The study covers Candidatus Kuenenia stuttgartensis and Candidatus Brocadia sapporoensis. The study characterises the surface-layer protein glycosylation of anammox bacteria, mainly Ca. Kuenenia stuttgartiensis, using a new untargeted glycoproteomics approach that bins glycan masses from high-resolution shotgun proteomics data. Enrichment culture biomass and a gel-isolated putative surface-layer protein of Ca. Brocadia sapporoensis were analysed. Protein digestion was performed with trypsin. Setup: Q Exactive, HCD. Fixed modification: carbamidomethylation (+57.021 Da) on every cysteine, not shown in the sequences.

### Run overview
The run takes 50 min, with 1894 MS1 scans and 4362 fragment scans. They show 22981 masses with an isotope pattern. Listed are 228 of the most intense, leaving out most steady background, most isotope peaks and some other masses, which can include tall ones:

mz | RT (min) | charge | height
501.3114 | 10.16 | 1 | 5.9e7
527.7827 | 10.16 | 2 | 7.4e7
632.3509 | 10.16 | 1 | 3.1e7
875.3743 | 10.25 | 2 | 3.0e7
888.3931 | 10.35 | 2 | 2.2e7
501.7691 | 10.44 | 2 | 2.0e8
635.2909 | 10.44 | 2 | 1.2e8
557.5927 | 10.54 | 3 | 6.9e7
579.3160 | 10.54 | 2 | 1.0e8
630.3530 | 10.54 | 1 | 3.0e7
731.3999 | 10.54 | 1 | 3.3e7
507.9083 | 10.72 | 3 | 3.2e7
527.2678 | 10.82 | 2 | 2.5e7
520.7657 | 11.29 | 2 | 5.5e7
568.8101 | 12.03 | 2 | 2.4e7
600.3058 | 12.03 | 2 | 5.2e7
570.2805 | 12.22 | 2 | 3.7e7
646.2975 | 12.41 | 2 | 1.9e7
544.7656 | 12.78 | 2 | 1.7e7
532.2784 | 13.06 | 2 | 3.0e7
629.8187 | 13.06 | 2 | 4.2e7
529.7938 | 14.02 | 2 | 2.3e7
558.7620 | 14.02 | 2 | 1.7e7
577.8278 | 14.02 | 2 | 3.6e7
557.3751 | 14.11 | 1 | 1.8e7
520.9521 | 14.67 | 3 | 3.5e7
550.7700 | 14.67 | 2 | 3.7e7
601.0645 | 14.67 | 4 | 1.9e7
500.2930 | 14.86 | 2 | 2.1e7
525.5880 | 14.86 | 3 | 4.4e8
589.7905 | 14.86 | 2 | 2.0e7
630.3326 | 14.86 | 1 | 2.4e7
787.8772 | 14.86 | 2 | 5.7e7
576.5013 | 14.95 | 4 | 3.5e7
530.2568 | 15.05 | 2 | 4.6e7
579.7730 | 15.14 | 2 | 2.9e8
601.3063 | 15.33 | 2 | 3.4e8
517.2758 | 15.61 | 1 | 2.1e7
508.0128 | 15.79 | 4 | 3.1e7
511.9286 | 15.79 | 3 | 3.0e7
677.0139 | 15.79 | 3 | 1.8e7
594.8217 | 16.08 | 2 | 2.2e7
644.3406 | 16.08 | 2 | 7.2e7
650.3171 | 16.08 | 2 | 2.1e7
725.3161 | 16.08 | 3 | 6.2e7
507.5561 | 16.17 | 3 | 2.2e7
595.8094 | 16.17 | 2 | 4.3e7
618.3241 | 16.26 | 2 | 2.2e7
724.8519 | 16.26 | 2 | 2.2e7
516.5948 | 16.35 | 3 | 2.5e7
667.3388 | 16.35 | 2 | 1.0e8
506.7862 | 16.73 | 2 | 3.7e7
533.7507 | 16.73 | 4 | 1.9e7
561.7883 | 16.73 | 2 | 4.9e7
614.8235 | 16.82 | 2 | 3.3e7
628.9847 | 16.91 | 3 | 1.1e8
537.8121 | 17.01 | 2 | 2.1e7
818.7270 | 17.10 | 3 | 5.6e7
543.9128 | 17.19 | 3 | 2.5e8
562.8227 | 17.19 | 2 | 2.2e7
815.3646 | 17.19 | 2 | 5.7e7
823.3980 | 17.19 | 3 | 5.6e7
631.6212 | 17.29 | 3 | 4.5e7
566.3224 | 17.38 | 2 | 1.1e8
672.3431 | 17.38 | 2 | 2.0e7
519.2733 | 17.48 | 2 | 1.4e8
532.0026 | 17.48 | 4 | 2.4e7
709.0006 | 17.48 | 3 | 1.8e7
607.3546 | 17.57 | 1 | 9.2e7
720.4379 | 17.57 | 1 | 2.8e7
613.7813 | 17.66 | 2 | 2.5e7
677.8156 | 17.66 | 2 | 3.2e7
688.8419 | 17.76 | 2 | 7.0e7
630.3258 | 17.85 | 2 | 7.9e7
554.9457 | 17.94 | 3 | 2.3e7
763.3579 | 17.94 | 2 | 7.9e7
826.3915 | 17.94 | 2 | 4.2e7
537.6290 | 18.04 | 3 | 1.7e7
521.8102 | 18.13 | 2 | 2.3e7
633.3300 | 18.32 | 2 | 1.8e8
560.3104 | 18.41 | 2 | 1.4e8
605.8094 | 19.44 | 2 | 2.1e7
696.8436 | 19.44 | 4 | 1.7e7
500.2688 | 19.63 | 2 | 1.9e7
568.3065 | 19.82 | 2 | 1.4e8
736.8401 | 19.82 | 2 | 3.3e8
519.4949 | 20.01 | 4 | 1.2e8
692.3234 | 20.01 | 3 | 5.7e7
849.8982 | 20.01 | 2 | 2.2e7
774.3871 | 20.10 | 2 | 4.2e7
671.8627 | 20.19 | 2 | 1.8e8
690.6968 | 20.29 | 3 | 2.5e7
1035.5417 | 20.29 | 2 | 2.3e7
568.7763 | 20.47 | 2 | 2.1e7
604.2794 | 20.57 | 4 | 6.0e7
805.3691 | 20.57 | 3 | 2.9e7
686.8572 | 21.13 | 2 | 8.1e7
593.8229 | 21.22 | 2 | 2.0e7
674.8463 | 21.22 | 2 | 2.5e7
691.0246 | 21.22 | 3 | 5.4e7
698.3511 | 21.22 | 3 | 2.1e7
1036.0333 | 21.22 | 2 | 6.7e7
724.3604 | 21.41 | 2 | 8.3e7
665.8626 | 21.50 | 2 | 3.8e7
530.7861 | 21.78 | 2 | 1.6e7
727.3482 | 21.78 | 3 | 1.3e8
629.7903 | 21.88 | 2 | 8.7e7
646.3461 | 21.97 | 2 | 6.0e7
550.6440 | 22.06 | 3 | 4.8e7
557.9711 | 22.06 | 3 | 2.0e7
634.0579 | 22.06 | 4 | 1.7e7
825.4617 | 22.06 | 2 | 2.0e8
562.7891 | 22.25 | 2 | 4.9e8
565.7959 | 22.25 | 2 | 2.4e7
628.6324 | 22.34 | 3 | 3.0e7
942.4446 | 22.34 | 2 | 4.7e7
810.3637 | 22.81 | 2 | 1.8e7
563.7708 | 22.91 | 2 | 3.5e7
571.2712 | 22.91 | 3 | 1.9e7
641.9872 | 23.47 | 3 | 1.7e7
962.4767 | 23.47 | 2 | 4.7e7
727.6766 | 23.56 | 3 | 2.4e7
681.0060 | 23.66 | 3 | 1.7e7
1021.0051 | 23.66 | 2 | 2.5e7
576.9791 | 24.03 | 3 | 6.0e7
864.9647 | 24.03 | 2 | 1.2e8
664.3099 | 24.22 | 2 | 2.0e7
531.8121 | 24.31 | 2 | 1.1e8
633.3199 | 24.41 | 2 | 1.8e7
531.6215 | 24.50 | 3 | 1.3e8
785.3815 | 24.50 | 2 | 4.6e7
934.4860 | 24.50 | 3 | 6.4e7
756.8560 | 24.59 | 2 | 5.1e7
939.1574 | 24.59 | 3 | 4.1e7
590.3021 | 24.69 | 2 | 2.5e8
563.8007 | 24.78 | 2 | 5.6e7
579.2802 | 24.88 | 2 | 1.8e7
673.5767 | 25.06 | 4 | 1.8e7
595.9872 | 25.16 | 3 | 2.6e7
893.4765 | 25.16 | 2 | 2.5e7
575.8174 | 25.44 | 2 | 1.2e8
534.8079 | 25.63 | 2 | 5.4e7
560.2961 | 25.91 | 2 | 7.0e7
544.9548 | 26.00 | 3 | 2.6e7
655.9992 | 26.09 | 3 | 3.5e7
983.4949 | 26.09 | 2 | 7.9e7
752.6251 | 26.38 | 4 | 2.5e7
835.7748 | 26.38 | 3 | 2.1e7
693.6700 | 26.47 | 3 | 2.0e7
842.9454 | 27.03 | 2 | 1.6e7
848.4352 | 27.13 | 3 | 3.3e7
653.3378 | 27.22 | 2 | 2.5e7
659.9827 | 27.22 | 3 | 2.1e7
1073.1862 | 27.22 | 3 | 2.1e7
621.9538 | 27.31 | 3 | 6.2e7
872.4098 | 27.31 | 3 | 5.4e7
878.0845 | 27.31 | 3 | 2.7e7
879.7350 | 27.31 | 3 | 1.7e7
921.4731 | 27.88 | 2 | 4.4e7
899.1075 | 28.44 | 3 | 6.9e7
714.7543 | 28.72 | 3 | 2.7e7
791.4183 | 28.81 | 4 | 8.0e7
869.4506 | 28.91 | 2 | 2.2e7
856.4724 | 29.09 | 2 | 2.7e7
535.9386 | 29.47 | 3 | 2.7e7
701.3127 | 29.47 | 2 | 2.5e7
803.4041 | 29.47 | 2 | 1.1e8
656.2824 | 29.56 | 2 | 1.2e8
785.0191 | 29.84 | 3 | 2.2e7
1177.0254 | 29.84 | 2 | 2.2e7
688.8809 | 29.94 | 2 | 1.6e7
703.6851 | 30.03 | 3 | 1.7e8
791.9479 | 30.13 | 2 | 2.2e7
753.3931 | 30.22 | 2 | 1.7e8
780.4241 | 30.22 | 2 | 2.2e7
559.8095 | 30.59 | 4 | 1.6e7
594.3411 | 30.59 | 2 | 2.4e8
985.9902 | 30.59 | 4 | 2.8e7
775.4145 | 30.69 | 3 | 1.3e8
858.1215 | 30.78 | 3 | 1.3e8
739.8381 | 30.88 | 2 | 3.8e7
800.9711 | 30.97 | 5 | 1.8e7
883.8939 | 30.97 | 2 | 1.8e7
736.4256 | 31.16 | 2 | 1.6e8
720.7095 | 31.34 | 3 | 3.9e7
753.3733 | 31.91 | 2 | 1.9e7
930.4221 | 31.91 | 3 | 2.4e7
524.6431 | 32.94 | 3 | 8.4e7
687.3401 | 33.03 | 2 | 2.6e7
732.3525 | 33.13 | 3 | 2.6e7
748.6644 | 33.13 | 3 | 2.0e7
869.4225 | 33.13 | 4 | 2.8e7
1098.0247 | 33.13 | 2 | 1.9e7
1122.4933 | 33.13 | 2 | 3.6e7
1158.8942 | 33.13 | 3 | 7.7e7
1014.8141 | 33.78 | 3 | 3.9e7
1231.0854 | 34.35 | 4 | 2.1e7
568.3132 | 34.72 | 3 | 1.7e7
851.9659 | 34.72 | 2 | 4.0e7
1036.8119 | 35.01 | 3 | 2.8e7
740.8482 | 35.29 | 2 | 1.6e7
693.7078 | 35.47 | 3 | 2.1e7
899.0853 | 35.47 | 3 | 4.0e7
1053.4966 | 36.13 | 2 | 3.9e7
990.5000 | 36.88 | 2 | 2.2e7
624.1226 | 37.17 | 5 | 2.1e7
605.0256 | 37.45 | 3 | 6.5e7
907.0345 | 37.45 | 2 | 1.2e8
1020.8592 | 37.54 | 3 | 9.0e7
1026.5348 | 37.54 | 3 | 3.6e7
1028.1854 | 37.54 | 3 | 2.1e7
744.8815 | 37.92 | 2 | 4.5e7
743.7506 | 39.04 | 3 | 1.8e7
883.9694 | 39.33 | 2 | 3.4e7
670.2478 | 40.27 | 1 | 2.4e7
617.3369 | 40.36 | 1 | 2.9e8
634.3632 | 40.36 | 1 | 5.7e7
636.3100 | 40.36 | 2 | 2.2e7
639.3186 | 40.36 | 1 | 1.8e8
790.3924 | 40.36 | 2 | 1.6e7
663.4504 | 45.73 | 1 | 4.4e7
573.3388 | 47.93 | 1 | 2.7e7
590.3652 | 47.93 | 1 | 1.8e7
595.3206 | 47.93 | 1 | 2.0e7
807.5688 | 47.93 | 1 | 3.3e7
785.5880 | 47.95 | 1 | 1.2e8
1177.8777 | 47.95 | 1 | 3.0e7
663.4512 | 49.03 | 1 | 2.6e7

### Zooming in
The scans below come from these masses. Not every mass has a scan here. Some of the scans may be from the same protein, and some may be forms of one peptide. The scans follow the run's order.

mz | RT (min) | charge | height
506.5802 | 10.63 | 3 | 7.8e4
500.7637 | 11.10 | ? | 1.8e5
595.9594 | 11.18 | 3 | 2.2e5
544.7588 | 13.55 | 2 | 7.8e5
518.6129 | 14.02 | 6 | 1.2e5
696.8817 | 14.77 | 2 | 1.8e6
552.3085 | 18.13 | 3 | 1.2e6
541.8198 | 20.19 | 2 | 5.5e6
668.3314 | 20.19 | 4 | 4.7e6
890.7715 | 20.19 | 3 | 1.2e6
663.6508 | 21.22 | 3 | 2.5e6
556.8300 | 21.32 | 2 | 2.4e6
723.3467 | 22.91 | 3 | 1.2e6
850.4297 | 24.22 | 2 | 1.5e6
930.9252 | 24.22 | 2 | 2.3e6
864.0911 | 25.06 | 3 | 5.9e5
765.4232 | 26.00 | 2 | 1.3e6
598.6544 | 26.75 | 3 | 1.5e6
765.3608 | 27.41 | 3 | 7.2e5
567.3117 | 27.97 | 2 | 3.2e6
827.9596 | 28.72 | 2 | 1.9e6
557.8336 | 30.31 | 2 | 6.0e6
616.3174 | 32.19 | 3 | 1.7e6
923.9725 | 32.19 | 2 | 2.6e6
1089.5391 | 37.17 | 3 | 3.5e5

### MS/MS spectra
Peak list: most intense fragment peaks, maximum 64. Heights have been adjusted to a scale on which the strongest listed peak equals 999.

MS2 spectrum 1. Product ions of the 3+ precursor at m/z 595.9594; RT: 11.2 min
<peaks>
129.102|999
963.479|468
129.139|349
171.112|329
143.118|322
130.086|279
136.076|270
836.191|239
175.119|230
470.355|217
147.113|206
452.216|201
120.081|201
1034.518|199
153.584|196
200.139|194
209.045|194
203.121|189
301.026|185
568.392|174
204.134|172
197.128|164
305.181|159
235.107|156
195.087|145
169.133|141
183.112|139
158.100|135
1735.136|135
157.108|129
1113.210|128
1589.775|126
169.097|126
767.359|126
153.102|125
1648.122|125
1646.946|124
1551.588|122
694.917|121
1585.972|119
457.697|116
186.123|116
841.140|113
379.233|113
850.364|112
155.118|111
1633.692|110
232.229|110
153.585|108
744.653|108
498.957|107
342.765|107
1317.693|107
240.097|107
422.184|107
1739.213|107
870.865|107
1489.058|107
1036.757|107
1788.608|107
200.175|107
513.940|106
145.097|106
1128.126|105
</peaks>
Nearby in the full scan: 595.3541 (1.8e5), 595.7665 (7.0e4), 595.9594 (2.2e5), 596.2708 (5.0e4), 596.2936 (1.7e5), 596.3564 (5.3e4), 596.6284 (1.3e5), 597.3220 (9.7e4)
Peak assignments: nothing assigned
Peptide call: no peptide assigned

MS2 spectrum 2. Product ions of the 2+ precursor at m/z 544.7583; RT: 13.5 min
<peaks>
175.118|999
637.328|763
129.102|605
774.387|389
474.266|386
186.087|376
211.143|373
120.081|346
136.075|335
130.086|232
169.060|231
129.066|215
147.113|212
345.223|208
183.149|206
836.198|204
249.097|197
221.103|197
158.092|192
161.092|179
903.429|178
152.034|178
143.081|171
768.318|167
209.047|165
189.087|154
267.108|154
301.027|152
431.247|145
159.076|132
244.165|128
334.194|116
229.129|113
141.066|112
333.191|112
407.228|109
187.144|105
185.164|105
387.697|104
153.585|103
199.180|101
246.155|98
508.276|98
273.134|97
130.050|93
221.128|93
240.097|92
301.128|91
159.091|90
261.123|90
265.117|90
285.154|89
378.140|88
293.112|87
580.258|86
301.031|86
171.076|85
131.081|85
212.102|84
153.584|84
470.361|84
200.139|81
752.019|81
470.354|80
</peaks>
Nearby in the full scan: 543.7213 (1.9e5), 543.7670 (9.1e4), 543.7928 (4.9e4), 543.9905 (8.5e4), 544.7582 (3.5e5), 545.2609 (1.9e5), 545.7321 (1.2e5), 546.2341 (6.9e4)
Peak assignments: 175.118 = y1; 246.155 = y2; 345.223 = y3; 474.266 = y4; 637.328 = y5; 774.387 = y6; 387.697 = y6 2+; 903.429 = y7; 186.087 = b2; 229.129 = y2-NH3; 169.060 = b2-NH3; 158.092 = a2; 136.075 = imm. Y
Peptide call: GQEHYEVAR [99%]
Source protein: ATP synthase subunit beta (atpD, Q1Q3H0, Kuenenia stuttgartiensis)

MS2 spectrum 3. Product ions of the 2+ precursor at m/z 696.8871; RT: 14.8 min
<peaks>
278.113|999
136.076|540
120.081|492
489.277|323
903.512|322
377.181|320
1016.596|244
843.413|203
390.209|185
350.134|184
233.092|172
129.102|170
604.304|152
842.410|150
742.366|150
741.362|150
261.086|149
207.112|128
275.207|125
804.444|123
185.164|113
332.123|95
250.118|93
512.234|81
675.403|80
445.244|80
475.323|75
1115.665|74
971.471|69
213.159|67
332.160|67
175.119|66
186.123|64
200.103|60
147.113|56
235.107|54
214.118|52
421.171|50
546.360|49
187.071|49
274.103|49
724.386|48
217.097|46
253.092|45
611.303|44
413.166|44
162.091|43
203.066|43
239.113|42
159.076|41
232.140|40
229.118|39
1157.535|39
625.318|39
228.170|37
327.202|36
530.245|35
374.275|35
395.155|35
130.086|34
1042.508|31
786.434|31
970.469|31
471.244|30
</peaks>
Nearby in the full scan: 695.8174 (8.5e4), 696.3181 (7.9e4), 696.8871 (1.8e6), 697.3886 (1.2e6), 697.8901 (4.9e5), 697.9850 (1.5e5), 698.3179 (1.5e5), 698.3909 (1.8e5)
Peak assignments: 147.113 = y1; 275.207 = y2; 374.275 = y3; 475.323 = y4; 546.360 = y5; 675.403 = y6; 804.444 = y7; 903.512 = y8; 1016.596 = y9; 1115.665 = y10; 278.113 = b2; 377.181 = b3; 129.102 = y1-H2O; 130.086 = y1-NH3; 786.434 = y7-H2O; 261.086 = b2-NH3; 250.118 = a2; 185.164 = int(VI-CO); 186.123 = int(NV-CO); 213.159 = int(VI); 214.118 = int(NV); 228.170 = int(VK); 229.118 = int(VE); 327.202 = int(NVI); 471.244 = int(IVEE); 136.076 = imm. Y
Peptide call: YNVIVEEATVKK [99%]
Source protein: Exported protein (KsCSTR_37890, Q1Q637, Kuenenia stuttgartiensis)

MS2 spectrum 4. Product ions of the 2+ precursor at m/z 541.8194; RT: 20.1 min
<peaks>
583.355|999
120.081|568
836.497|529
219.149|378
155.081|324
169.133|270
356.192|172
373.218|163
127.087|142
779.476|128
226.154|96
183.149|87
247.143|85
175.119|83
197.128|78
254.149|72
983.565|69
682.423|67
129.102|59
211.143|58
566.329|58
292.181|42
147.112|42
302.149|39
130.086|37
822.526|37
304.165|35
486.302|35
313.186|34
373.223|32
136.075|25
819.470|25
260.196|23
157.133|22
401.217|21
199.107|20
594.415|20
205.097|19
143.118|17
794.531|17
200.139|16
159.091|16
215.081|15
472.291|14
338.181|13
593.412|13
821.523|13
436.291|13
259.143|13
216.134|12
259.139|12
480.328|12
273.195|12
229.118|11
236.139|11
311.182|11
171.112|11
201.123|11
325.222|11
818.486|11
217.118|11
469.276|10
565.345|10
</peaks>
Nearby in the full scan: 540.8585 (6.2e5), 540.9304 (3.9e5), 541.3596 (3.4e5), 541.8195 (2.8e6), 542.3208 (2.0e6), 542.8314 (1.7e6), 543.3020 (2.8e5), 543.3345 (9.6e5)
Peak assignments: 175.119 = y1; 373.218 = y3; 486.302 = y4; 583.355 = y5; 292.181 = y5 2+; 682.423 = y6; 779.476 = y7; 836.497 = y8; 983.565 = y9; 247.143 = b2; 304.165 = b3; 401.217 = b4; 259.139 = y2-NH3; 356.192 = y3-NH3; 469.276 = y4-NH3; 565.345 = y5-H2O; 566.329 = y5-NH3; 818.486 = y8-H2O; 819.470 = y8-NH3; 219.149 = a2; 373.223 = a4; 127.087 = int(GP-CO); 155.081 = int(GP); 169.133 = int(PV-CO); 171.112 = int(PT-CO); 183.149 = int(PL-CO); 197.128 = int(PV); 199.107 = int(PT); 205.097 = int(FG); 211.143 = int(PL); 254.149 = int(GPV); 302.149 = int(FGP); 120.081 = imm. F
Peptide call: VFGPVPLPTR [99%]
Source protein: Small ribosomal subunit protein uS10 (rpsJ, Q1Q139, Kuenenia stuttgartiensis)

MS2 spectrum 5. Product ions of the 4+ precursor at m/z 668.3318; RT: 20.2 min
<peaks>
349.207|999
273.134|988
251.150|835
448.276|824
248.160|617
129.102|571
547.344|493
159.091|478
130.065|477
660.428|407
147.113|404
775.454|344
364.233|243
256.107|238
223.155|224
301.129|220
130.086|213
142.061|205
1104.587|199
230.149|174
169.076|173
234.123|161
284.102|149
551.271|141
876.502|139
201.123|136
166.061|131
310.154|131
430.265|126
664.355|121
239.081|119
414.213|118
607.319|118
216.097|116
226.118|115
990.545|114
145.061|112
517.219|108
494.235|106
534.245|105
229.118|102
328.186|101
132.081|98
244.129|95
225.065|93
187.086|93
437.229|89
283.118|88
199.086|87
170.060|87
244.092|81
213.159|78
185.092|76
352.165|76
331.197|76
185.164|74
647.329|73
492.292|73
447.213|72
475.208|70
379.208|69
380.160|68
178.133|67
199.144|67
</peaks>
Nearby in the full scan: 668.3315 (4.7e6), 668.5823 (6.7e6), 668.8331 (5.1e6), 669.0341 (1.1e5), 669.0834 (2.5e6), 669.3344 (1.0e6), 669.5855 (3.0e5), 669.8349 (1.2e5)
Peak assignments: 147.113 = y1; 248.160 = y2; 349.207 = y3; 448.276 = y4; 547.344 = y5; 660.428 = y6; 775.454 = y7; 876.502 = y8; 990.545 = y9; 1104.587 = y10; 301.129 = b2; 414.213 = b3; 551.271 = b4; 664.355 = b5; 129.102 = y1-H2O; 130.086 = y1-NH3; 230.149 = y2-H2O; 331.197 = y3-H2O; 430.265 = y4-H2O; 283.118 = b2-H2O; 284.102 = b2-NH3; 534.245 = b4-NH3; 647.329 = b5-NH3; 273.134 = a2; 145.061 = int(GS); 185.164 = int(LV-CO); 199.144 = int(VV); 201.123 = int(VT); 213.159 = int(LV); 216.097 = int(SQ); 223.155 = int(LH-CO); 229.118 = int(DL); 244.092 = int(QD); 244.129 = int(DK); 251.150 = int(LH); 328.186 = int(DLV); 364.233 = int(LHL); 379.208 = int(HLQ); 437.229 = int(WLH); 492.292 = int(LHLQ); 494.235 = int(HLQD); 159.091 = imm. W
Peptide call: NWLHLQDGSGSQDKNNTDLVVTTK [99%]
Source protein: Exported protein (KsCSTR_37890, Q1Q637, Kuenenia stuttgartiensis)

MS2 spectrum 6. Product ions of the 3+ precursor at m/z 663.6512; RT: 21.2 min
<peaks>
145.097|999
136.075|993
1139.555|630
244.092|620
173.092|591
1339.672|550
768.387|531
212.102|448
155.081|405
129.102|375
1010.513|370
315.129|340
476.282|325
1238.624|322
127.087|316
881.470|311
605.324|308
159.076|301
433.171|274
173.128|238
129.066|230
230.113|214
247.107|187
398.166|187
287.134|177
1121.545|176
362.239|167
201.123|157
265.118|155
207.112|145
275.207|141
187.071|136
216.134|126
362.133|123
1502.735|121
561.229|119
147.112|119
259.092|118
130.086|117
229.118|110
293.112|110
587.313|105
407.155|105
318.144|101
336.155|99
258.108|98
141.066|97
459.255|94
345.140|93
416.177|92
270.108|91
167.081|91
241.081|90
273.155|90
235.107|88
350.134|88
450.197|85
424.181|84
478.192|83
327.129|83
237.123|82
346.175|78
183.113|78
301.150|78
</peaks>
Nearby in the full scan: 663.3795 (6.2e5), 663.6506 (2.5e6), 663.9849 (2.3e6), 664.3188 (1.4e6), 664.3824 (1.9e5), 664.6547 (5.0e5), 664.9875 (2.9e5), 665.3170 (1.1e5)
Peak assignments: 147.112 = y1; 275.207 = y2; 362.239 = y3; 476.282 = y4; 605.324 = y5; 768.387 = y6; 881.470 = y7; 1010.513 = y8; 1139.555 = y9; 1238.624 = y10; 1339.672 = y11; 1502.735 = y12; 173.092 = b2; 230.113 = b3; 301.150 = b4; 416.177 = b5; 129.102 = y1-H2O; 130.086 = y1-NH3; 459.255 = y4-NH3; 587.313 = y5-H2O; 1121.545 = y9-H2O; 155.081 = b2-H2O; 212.102 = b3-H2O; 398.166 = b5-H2O; 145.097 = a2; 273.155 = a4; 129.066 = int(GA); 141.066 = int(TG-H2O); 159.076 = int(TG); 173.128 = int(TV-CO); 183.113 = int(TV-H2O); 187.071 = int(AD); 201.123 = int(TV); 207.112 = int(AY-CO); 216.134 = int(SK); 229.118 = int(VE); 235.107 = int(AY); 237.123 = int(YT-CO); 241.081 = int(EE-H2O); 244.092 = int(EN); 247.107 = int(YT-H2O); 258.108 = int(ADA); 259.092 = int(EE); 265.118 = int(YT); 293.112 = int(YE); 315.129 = int(GADA); 318.144 = int(AYT-H2O); 336.155 = int(AYT); 345.140 = int(TGAD); 350.134 = int(DAY); 407.155 = int(YEN); 136.075 = imm. Y
Peptide call: ATGADAYTVEELYENSKK [99%]
Source protein: Exported protein (KsCSTR_37890, Q1Q637, Kuenenia stuttgartiensis)

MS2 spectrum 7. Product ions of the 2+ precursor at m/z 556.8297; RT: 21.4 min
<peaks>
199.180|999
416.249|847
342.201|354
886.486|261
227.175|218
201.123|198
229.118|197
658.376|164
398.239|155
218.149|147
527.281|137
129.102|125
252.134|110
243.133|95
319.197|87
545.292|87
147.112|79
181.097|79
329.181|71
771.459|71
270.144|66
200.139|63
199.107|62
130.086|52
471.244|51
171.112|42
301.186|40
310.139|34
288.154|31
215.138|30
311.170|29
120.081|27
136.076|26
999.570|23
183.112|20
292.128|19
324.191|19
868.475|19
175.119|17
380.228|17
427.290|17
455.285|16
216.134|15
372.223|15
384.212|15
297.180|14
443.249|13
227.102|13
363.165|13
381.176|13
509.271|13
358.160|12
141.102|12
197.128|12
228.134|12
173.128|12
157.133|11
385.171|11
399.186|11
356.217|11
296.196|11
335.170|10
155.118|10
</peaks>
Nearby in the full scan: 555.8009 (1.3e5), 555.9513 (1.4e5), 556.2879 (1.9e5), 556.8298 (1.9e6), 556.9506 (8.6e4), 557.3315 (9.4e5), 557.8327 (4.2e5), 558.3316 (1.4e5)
Peak assignments: 147.112 = y1; 218.149 = y2; 319.197 = y3; 416.249 = y4; 545.292 = y5; 658.376 = y6; 771.459 = y7; 886.486 = y8; 999.570 = y9; 227.175 = b2; 342.201 = b3; 455.285 = b4; 129.102 = y1-H2O; 130.086 = y1-NH3; 200.139 = y2-H2O; 201.123 = y2-NH3; 301.186 = y3-H2O; 398.239 = y4-H2O; 527.281 = y5-H2O; 868.475 = y8-H2O; 324.191 = b3-H2O; 199.180 = a2; 427.290 = a4; 171.112 = int(PT-CO); 181.097 = int(PT-H2O); 199.107 = int(PT); 215.138 = int(LE-CO); 227.102 = int(EP); 229.118 = int(ID); 243.133 = int(LE); 252.134 = int(PTA-H2O); 270.144 = int(PTA); 356.217 = int(ILE); 399.186 = int(EPTA); 471.244 = int(DILE)
Peptide call: LIDILEPTAK [99%]
Source protein: Small ribosomal subunit protein uS10 (rpsJ, Q1Q139, Kuenenia stuttgartiensis)

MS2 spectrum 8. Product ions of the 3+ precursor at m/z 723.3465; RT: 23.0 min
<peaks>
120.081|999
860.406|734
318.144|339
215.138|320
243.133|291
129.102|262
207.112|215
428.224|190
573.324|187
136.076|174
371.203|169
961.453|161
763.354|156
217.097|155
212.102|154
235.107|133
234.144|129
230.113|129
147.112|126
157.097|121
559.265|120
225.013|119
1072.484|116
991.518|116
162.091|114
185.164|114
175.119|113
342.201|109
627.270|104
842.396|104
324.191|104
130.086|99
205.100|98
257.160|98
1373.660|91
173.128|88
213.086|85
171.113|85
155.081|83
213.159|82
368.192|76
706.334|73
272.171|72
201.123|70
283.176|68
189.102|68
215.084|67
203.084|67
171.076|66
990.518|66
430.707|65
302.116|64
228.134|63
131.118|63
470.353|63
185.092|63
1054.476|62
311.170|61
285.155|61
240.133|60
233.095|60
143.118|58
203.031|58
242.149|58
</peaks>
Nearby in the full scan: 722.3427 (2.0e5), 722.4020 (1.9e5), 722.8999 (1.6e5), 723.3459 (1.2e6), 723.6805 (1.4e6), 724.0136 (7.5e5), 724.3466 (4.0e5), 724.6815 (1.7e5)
Peak assignments: 147.112 = y1; 234.144 = y2; 371.203 = y3; 428.224 = y4; 559.265 = y5; 706.334 = y6; 763.354 = y7; 860.406 = y8; 430.707 = y8 2+; 961.453 = y9; 1373.660 = y14; 235.107 = b2; 129.102 = y1-H2O; 130.086 = y1-NH3; 842.396 = y8-H2O; 1072.484 = y10-NH3; 217.097 = b2-H2O; 318.144 = b3-H2O; 207.112 = a2; 143.118 = int(GL-CO); 155.081 = int(PG); 157.097 = int(VG); 171.113 = int(GL); 173.128 = int(TV-CO); 201.123 = int(TV); 203.084 = int(MA); 205.100 = int(TM-CO); 212.102 = int(QT-H2O); 215.084 = int(TM-H2O); 228.134 = int(GGL); 230.113 = int(QT); 233.095 = int(TM); 242.149 = int(LQ); 285.155 = int(GGGL); 627.270 = int(PGFMGH); 120.081 = imm. F
Peptide call: FSTMAGTVGGGLQTPGFMGHSK [99%]
Source protein: CO-methylating acetyl-CoA synthase (acsB, Q1PYY9, Kuenenia stuttgartiensis)

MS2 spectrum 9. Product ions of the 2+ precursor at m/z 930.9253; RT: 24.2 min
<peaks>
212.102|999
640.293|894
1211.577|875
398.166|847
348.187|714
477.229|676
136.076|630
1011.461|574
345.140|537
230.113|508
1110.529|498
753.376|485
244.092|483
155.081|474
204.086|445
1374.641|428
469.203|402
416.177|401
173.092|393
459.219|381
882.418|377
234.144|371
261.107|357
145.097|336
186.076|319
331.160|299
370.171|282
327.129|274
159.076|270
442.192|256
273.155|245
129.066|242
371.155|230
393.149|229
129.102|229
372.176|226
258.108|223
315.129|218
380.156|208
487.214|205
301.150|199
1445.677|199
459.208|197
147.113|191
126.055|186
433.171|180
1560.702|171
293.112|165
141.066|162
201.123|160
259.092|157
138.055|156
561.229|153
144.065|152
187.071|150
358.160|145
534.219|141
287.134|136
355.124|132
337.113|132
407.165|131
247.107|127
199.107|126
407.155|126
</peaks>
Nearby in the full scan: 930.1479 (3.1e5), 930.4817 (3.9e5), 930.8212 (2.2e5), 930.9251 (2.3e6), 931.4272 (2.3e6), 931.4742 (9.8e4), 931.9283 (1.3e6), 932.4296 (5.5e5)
Against scan 6, the neutral mass is about 128.10 Da lighter. Shared peaks include that scan's b2, b3, b4, b5 and y1. Shifted by that mass: that scan's y3 to 234.144 (y2 here), y4 to 348.187 (y3 here), y5 to 477.229 (y4 here), y6 to 640.293 (y5 here), y7 to 753.376 (y6 here).
Peak assignments: 147.113 = y1; 234.144 = y2; 348.187 = y3; 477.229 = y4; 640.293 = y5; 753.376 = y6; 882.418 = y7; 1011.461 = y8; 1110.529 = y9; 1211.577 = y10; 1374.641 = y11; 1445.677 = y12; 1560.702 = y13; 173.092 = b2; 230.113 = b3; 301.150 = b4; 416.177 = b5; 487.214 = b6; 129.102 = y1-H2O; 331.160 = y3-NH3; 459.219 = y4-H2O; 155.081 = b2-H2O; 212.102 = b3-H2O; 398.166 = b5-H2O; 469.203 = b6-H2O; 145.097 = a2; 273.155 = a4; 129.066 = int(GA); 141.066 = int(TG-H2O); 159.076 = int(TG); 187.071 = int(AD); 201.123 = int(TV); 244.092 = int(EN); 258.108 = int(ADA); 259.092 = int(EE); 293.112 = int(YE); 315.129 = int(GADA); 345.140 = int(TGAD); 358.160 = int(VEE); 372.176 = int(EEL); 407.155 = int(YEN); 459.208 = int(TVEE); 136.076 = imm. Y
Peptide call: ATGADAYTVEELYENSK [99%]
Source protein: Exported protein (KsCSTR_37890, Q1Q637, Kuenenia stuttgartiensis)

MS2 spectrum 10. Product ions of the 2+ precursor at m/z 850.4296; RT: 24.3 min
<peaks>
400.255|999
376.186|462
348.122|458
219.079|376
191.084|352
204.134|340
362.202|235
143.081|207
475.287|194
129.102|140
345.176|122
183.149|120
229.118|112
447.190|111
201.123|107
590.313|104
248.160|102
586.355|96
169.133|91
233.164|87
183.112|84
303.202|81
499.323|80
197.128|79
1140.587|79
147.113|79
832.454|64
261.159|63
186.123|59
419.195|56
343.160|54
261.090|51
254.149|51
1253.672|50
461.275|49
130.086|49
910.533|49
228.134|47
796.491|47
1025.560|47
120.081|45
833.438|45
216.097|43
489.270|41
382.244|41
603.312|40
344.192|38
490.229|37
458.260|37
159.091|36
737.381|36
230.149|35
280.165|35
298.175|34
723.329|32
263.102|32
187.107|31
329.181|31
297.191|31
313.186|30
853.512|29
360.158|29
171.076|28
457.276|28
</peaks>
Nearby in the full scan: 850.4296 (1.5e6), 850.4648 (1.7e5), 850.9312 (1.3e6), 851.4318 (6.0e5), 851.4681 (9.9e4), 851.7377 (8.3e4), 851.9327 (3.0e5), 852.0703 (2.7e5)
Peak assignments: 147.113 = y1; 204.134 = y2; 303.202 = y3; 400.255 = y4; 499.323 = y5; 586.355 = y6; 796.491 = y8; 853.512 = y9; 910.533 = y10; 1025.560 = y11; 1140.587 = y12; 1253.672 = y13; 219.079 = b2; 348.122 = b3; 447.190 = b4; 129.102 = y1-H2O; 130.086 = y1-NH3; 186.123 = y2-H2O; 187.107 = y2-NH3; 382.244 = y4-H2O; 191.084 = a2; 419.195 = a4; 169.133 = int(VP-CO); 183.112 = int(IS-H2O); 197.128 = int(VP); 201.123 = int(IS); 229.118 = int(EV); 254.149 = int(PVG); 261.090 = int(ME); 280.165 = int(PIS-H2O); 298.175 = int(PIS); 360.158 = int(MEV)
Peptide call: SMEVLDDGGPISVPVGK [99%]
Source protein: ATP synthase subunit beta (atpD, Q1Q3H0, Kuenenia stuttgartiensis)

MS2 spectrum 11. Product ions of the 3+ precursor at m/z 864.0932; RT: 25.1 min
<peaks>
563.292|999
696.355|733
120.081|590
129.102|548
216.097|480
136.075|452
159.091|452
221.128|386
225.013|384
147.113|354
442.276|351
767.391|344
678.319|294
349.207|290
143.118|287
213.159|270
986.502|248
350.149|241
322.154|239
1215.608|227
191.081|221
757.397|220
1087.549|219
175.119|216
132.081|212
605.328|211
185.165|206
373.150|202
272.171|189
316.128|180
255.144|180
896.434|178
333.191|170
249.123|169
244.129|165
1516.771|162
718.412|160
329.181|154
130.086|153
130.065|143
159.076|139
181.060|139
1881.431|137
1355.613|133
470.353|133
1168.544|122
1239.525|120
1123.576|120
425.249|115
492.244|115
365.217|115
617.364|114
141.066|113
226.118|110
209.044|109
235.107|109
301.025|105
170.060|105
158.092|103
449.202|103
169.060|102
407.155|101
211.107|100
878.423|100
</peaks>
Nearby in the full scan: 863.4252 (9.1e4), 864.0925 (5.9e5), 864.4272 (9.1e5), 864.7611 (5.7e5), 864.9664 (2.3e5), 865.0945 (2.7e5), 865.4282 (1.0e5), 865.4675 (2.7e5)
Peak assignments: 147.113 = y1; 349.207 = y3; 696.355 = y6; 767.391 = y7; 896.434 = y8; 1168.544 = y11; 249.123 = b2; 492.244 = b4; 605.328 = b5; 718.412 = b6; 1123.576 = b10; 129.102 = y1-H2O; 130.086 = y1-NH3; 878.423 = y8-H2O; 221.128 = a2; 449.202 = int(PSYT); 120.081 = imm. F; 136.075 = imm. Y
Peptide call: TFDKIIFSNGLADSGQEAPSYTTK [90%]
Source protein: Exported protein (KsCSTR_37890, Q1Q637, Kuenenia stuttgartiensis)

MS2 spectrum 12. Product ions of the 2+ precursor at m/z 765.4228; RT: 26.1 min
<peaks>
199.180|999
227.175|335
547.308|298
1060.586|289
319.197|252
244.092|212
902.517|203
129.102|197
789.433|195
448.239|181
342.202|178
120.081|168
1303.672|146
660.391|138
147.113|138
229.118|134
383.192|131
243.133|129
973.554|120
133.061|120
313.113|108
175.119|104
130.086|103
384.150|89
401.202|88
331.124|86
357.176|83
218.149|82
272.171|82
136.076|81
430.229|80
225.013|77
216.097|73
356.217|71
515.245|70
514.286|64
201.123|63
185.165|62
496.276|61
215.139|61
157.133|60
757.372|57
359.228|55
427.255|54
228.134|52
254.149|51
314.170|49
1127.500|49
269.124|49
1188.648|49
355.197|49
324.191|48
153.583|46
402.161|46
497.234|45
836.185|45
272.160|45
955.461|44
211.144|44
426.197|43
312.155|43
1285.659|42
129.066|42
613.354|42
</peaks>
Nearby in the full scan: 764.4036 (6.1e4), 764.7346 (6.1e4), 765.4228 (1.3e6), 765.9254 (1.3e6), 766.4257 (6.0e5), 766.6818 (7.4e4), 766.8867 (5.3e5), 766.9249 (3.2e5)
Peak assignments: 147.113 = y1; 218.149 = y2; 319.197 = y3; 448.239 = y4; 547.308 = y5; 660.391 = y6; 789.433 = y7; 902.517 = y8; 973.554 = y9; 1060.586 = y10; 1188.648 = y11; 1303.672 = y12; 227.175 = b2; 342.202 = b3; 129.102 = y1-H2O; 130.086 = y1-NH3; 201.123 = y2-NH3; 430.229 = y4-H2O; 1285.659 = y12-H2O; 324.191 = b3-H2O; 199.180 = a2; 215.139 = int(LE-CO); 216.097 = int(QS); 229.118 = int(LD); 243.133 = int(LE); 244.092 = int(DQ); 254.149 = int(SAL-H2O); 272.160 = int(SAL); 313.113 = int(DQS-H2O); 314.170 = int(ALE); 331.124 = int(DQS); 356.217 = int(LEI); 357.176 = int(LDQ); 401.202 = int(SALE); 402.161 = int(DQSA); 427.255 = int(ALEI)
Peptide call: ILDQSALEIVETAK [99%]
Source protein: Small ribosomal subunit protein uS10 (rpsJ, Q1Q139, Kuenenia stuttgartiensis)

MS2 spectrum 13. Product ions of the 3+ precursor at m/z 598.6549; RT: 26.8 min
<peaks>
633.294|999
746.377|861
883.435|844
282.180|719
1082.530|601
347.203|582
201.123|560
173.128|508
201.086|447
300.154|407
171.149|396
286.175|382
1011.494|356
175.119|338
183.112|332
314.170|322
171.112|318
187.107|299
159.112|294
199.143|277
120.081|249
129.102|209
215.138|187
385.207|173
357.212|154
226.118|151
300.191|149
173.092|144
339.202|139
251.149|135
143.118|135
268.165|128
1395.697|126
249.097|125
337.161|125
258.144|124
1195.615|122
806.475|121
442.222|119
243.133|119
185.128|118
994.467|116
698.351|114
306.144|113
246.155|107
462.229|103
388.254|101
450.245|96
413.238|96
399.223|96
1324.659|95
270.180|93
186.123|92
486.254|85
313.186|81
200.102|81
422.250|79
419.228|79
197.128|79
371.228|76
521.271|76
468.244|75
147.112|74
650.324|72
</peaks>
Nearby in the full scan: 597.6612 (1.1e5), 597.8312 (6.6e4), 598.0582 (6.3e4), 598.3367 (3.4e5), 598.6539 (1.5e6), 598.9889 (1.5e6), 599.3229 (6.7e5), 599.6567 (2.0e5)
Peak assignments: 175.119 = y1; 246.155 = y2; 347.203 = y3; 462.229 = y4; 633.294 = y6; 746.377 = y7; 883.435 = y8; 442.222 = y8 2+; 1011.494 = y9; 1082.530 = y10; 1195.615 = y11; 1324.659 = y12; 1395.697 = y13; 698.351 = y13 2+; 201.123 = b2; 300.191 = b3; 994.467 = y9-NH3; 183.112 = b2-H2O; 282.180 = b3-H2O; 173.128 = a2; 143.118 = int(VA-CO); 159.112 = int(SV-CO); 171.112 = int(VA); 171.149 = int(VV-CO); 173.092 = int(TA); 185.128 = int(IA); 187.107 = int(SV); 199.143 = int(VV); 200.102 = int(AQ); 201.086 = int(AE); 215.138 = int(EI-CO); 243.133 = int(EI); 251.149 = int(HL); 268.165 = int(SVV-H2O); 270.180 = int(VVA); 286.175 = int(SVV); 300.154 = int(VAE); 313.186 = int(IAQ); 314.170 = int(AEI); 337.161 = int(AQH); 357.212 = int(SVVA); 385.207 = int(AEIA); 399.223 = int(VVAE); 413.238 = int(VAEI); 450.245 = int(IAQH)
Peptide call: ISVVAEIAQHLGNDTAR [99%]
Source protein: ATP synthase subunit beta (atpD, Q1Q3H0, Kuenenia stuttgartiensis)

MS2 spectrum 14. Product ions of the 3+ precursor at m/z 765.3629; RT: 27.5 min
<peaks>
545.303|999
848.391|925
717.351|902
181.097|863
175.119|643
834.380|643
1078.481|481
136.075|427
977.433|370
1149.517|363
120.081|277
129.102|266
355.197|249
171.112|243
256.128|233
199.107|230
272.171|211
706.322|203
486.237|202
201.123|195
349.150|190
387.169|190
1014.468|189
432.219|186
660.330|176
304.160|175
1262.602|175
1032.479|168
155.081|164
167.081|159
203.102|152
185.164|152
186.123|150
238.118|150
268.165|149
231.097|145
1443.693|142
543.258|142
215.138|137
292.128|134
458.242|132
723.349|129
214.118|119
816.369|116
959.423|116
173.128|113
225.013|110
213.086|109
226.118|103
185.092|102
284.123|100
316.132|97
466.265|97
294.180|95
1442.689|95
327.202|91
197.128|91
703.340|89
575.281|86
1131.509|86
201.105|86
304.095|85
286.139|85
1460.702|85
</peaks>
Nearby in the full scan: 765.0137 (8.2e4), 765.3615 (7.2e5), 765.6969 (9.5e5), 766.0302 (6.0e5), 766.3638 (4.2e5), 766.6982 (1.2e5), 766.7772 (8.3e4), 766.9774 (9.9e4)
Peak assignments: 175.119 = y1; 304.160 = y2; 432.219 = y3; 545.303 = y4; 660.330 = y5; 717.351 = y6; 848.391 = y7; 977.433 = y8; 1078.481 = y9; 1149.517 = y10; 1262.602 = y11; 1460.702 = y13; 316.132 = b3; 387.169 = b4; 486.237 = b5; 543.258 = b6; 706.322 = b7; 834.380 = b8; 1032.479 = b10; 959.423 = y8-H2O; 1131.509 = y10-H2O; 1442.689 = y13-H2O; 816.369 = b8-H2O; 1014.468 = b10-H2O; 201.105 = a2; 458.242 = a5; 167.081 = int(PS-H2O); 171.112 = int(AV); 181.097 = int(PT-H2O); 185.092 = int(PS); 197.128 = int(TL-H2O); 199.107 = int(PT); 203.102 = int(TE-CO); 213.086 = int(TE-H2O); 215.138 = int(TL); 226.118 = int(QP); 231.097 = int(TE); 238.118 = int(PSA-H2O); 256.128 = int(PSA); 286.139 = int(GDL); 292.128 = int(YQ); 304.095 = int(MGD); 349.150 = int(GYQ); 355.197 = int(PSAV); 575.281 = int(PSAVGY); 136.075 = imm. Y; 1443.693 = y13-H2O 13C
Peptide call: MPSAVGYQPTLATEMGDLQER [99%]
Source protein: ATP synthase subunit beta (atpD, Q1Q3H0, Kuenenia stuttgartiensis)

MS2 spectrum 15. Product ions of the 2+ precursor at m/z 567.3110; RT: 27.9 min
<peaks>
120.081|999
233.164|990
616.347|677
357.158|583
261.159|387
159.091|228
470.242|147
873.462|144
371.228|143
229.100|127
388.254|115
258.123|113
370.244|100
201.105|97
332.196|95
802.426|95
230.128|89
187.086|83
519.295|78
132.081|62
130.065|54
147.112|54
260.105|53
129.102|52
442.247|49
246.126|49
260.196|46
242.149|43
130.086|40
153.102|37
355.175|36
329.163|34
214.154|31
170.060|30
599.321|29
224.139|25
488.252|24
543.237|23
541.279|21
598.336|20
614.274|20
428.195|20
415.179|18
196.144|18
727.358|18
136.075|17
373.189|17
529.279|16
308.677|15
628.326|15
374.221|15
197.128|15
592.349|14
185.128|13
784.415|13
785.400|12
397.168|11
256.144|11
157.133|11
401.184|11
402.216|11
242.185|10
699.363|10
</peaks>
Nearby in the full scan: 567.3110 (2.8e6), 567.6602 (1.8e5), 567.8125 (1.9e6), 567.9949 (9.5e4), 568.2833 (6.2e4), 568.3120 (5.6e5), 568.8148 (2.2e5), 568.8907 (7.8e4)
Peak assignments: nothing assigned
Peptide call: none found

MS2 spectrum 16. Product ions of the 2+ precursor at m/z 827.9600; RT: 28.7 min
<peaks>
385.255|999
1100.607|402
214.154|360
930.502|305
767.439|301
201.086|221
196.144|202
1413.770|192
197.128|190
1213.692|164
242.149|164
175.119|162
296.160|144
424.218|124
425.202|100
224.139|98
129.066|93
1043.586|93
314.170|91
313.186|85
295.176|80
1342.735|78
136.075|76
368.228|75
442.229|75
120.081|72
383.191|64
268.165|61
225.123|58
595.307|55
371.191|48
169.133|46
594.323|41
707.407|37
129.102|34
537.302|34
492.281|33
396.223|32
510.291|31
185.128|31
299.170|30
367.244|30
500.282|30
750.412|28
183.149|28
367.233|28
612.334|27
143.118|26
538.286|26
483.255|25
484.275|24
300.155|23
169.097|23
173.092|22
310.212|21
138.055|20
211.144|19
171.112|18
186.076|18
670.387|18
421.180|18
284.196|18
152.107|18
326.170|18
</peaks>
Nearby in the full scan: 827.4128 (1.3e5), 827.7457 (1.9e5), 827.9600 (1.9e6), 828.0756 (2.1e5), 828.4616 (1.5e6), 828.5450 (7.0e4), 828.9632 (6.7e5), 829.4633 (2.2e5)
Peak assignments: 175.119 = y1; 385.255 = y3; 500.282 = y4; 670.387 = y6; 767.439 = y7; 930.502 = y8; 1043.586 = y9; 1100.607 = y10; 1213.692 = y11; 1342.735 = y12; 1413.770 = y13; 242.149 = b2; 313.186 = b3; 442.229 = b4; 612.334 = b6; 367.244 = y3-H2O; 368.228 = y3-NH3; 483.255 = y4-NH3; 750.412 = y7-NH3; 224.139 = b2-H2O; 225.123 = b2-NH3; 295.176 = b3-H2O; 296.160 = b3-NH3; 424.218 = b4-H2O; 425.202 = b4-NH3; 537.302 = b5-H2O; 538.286 = b5-NH3; 594.323 = b6-H2O; 595.307 = b6-NH3; 707.407 = b7-H2O; 214.154 = a2; 143.118 = int(LG-CO); 169.097 = int(PA); 171.112 = int(LG); 173.092 = int(AE-CO); 183.149 = int(PL-CO); 185.128 = int(IA); 201.086 = int(AE); 211.144 = int(PL); 268.165 = int(PAV); 284.196 = int(LGI); 300.155 = int(ELG); 314.170 = int(IAE); 326.170 = int(DPL); 371.191 = int(AELG); 383.191 = int(PAVD); 136.075 = imm. Y
Peptide call: QIAELGIYPAVDPLR [99%]
Source protein: ATP synthase subunit beta (atpD, Q1Q3H0, Kuenenia stuttgartiensis)

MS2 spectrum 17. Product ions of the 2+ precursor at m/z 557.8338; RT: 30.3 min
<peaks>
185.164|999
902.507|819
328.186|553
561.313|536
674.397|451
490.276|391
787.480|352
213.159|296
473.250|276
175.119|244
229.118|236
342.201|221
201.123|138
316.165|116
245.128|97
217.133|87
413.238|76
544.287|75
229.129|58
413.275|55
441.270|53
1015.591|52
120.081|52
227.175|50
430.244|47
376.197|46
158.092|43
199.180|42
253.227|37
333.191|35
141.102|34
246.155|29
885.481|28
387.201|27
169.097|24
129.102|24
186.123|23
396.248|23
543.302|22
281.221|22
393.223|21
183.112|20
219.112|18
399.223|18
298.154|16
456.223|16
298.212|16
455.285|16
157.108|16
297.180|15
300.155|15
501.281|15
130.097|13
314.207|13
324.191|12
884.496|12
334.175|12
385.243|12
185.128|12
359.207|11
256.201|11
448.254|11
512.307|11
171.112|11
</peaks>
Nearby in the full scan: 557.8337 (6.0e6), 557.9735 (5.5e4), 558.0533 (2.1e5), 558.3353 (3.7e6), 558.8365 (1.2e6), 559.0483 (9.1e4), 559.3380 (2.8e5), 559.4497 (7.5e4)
Peak assignments: 175.119 = y1; 246.155 = y2; 393.223 = y3; 490.276 = y4; 561.313 = y5; 674.397 = y6; 787.480 = y7; 902.507 = y8; 1015.591 = y9; 213.159 = b2; 328.186 = b3; 441.270 = b4; 157.108 = y1-H2O; 158.092 = y1-NH3; 229.129 = y2-NH3; 376.197 = y3-NH3; 473.250 = y4-NH3; 544.287 = y5-NH3; 884.496 = y8-H2O; 885.481 = y8-NH3; 185.164 = a2; 413.275 = a4; 141.102 = int(AP-CO); 169.097 = int(AP); 185.128 = int(LA); 199.180 = int(LL-CO); 201.123 = int(ID-CO); 217.133 = int(PF-CO); 219.112 = int(FA); 227.175 = int(LL); 229.118 = int(ID); 245.128 = int(PF); 298.212 = int(LLA); 316.165 = int(APF); 342.201 = int(IDL); 387.201 = int(APFA); 413.238 = int(DLLA); 455.285 = int(IDLL); 120.081 = imm. F
Peptide call: VIDLLAPFAR [99%]
Source protein: ATP synthase subunit beta (atpD, Q1Q3H0, Kuenenia stuttgartiensis)

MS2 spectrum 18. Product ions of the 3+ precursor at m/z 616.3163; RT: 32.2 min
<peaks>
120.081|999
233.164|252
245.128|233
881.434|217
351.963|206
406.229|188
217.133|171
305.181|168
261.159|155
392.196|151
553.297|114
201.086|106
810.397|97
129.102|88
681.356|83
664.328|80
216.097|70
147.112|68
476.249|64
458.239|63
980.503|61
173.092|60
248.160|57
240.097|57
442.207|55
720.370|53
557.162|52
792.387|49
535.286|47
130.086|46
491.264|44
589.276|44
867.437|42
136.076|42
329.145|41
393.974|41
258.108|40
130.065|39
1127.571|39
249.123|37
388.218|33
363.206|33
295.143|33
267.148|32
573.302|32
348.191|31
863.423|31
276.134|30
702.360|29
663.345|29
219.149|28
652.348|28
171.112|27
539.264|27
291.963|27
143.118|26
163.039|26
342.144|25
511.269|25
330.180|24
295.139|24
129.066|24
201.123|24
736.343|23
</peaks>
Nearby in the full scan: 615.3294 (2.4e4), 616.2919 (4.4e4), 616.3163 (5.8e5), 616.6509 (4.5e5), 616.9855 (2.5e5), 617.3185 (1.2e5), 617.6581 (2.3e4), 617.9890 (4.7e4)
Peak assignments: 147.112 = y1; 248.160 = y2; 305.181 = y3; 406.229 = y4; 553.297 = y5; 681.356 = y6; 810.397 = y7; 881.434 = y8; 980.503 = y9; 1127.571 = y10; 261.159 = b2; 348.191 = b3; 476.249 = b4; 573.302 = b5; 720.370 = b6; 867.437 = b7; 129.102 = y1-H2O; 130.086 = y1-NH3; 388.218 = y4-H2O; 535.286 = y5-H2O; 663.345 = y6-H2O; 664.328 = y6-NH3; 792.387 = y7-H2O; 863.423 = y8-H2O; 330.180 = b3-H2O; 458.239 = b4-H2O; 702.360 = b6-H2O; 233.164 = a2; 143.118 = int(VA-CO); 171.112 = int(VA); 173.092 = int(AE-CO); 201.086 = int(AE); 201.123 = int(LS); 216.097 = int(SQ); 217.133 = int(PF-CO); 240.097 = int(EQ-H2O); 245.128 = int(PF); 249.123 = int(FT); 258.108 = int(EQ); 267.148 = int(FF-CO); 276.134 = int(QF); 295.143 = int(FF); 329.145 = int(AEQ); 392.196 = int(PFF); 491.264 = int(PFFV); 120.081 = imm. F
Peptide call: FLSQPFFVAEQFTGTK [99%]
Source protein: ATP synthase subunit beta (atpD, Q1Q3H0, Kuenenia stuttgartiensis)

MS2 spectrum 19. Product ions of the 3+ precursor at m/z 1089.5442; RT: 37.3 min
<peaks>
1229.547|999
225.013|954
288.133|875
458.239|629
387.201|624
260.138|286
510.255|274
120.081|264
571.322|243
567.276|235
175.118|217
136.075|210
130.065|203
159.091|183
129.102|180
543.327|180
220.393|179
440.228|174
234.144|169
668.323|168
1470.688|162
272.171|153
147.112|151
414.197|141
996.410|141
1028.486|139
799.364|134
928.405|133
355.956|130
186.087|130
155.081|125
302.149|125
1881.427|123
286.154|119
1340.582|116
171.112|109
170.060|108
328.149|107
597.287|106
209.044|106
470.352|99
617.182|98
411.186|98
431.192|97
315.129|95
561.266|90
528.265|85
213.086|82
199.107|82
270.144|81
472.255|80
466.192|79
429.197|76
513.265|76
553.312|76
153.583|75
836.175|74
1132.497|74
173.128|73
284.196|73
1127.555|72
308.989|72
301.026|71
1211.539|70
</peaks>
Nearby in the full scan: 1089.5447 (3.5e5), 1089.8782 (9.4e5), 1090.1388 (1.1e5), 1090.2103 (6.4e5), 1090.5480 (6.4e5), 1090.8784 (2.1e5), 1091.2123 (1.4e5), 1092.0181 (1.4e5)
Peak assignments: 147.112 = y1; 234.144 = y2; 510.255 = y4; 567.276 = y5; 668.323 = y6; 799.364 = y7; 928.405 = y8; 1132.497 = y10; 1229.547 = y11; 1470.688 = y13; 288.133 = b2; 387.201 = b3; 458.239 = b4; 571.322 = b5; 129.102 = y1-H2O; 1211.539 = y11-H2O; 1340.582 = y12-NH3; 440.228 = b4-H2O; 553.312 = b5-H2O; 260.138 = a2; 543.327 = a5; 155.081 = int(PG); 171.112 = int(VA); 186.087 = int(GQ); 284.196 = int(VAI); 286.154 = int(WV); 302.149 = int(PGF); 315.129 = int(GQE); 328.149 = int(PET); 414.197 = int(VGQE); 429.197 = int(PETT); 431.192 = int(PGFE); 528.265 = int(PETTV); 120.081 = imm. F; 159.091 = imm. W
Peptide call: TWVAIPETTVSVGQEVVLQPGFEMTGFESK [90%]
Source protein: Exported protein (KsCSTR_37890, Q1Q637, Kuenenia stuttgartiensis)

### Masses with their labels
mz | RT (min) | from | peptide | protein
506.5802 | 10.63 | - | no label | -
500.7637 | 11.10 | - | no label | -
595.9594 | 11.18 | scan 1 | no label | -
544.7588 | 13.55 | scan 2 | GQEHYEVAR | atpD
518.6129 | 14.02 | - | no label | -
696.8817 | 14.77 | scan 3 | YNVIVEEATVKK | Exported protein (Q1Q637)
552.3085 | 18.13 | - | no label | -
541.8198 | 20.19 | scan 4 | VFGPVPLPTR | rpsJ
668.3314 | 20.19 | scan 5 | NWLHLQDGSGSQDKNNTDLVVTTK | Exported protein (Q1Q637)
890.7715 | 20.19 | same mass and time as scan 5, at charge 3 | NWLHLQDGSGSQDKNNTDLVVTTK | Exported protein (Q1Q637)
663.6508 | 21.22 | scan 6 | ATGADAYTVEELYENSKK | Exported protein (Q1Q637)
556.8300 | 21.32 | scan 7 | LIDILEPTAK | rpsJ
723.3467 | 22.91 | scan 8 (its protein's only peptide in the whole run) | FSTMAGTVGGGLQTPGFMGHSK | acsB (rests on one peptide)
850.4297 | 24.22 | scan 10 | SMEVLDDGGPISVPVGK | atpD
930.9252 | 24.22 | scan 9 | ATGADAYTVEELYENSK | Exported protein (Q1Q637)
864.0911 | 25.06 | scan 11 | TFDKIIFSNGLADSGQEAPSYTTK | Exported protein (Q1Q637)
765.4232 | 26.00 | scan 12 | ILDQSALEIVETAK | rpsJ
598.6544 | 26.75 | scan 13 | ISVVAEIAQHLGNDTAR | atpD
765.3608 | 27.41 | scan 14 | MPSAVGYQPTLATEMGDLQER | atpD
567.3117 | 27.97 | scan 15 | no label | -
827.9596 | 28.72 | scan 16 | QIAELGIYPAVDPLR | atpD
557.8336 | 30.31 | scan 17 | VIDLLAPFAR | atpD
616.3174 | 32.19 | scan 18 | FLSQPFFVAEQFTGTK | atpD
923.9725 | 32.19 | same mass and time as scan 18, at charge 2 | FLSQPFFVAEQFTGTK | atpD
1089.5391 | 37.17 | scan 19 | TWVAIPETTVSVGQEVVLQPGFEMTGFESK | Exported protein (Q1Q637)

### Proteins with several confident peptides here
- Scans 2, 10, 13, 14, 16, 17 and 18: 7 peptides of ATP synthase subunit beta (atpD, Q1Q3H0, Kuenenia stuttgartiensis). These scans cover residues 45-61, 74-90, 141-150, 271-291, 334-348, 360-368 and 409-424 of its 471 residues.
- Scans 3, 5, 6, 9, 11 and 19: 6 peptides of Exported protein (KsCSTR_37890, Q1Q637, Kuenenia stuttgartiensis). These scans cover residues 84-113, 118-141, 159-176, 199-222 and 249-260 of its 260 residues.
- Scans 4, 7 and 12: 3 peptides of Small ribosomal subunit protein uS10 (rpsJ, Q1Q139, Kuenenia stuttgartiensis). These scans cover residues 25-38, 44-53 and 81-90 of its 110 residues.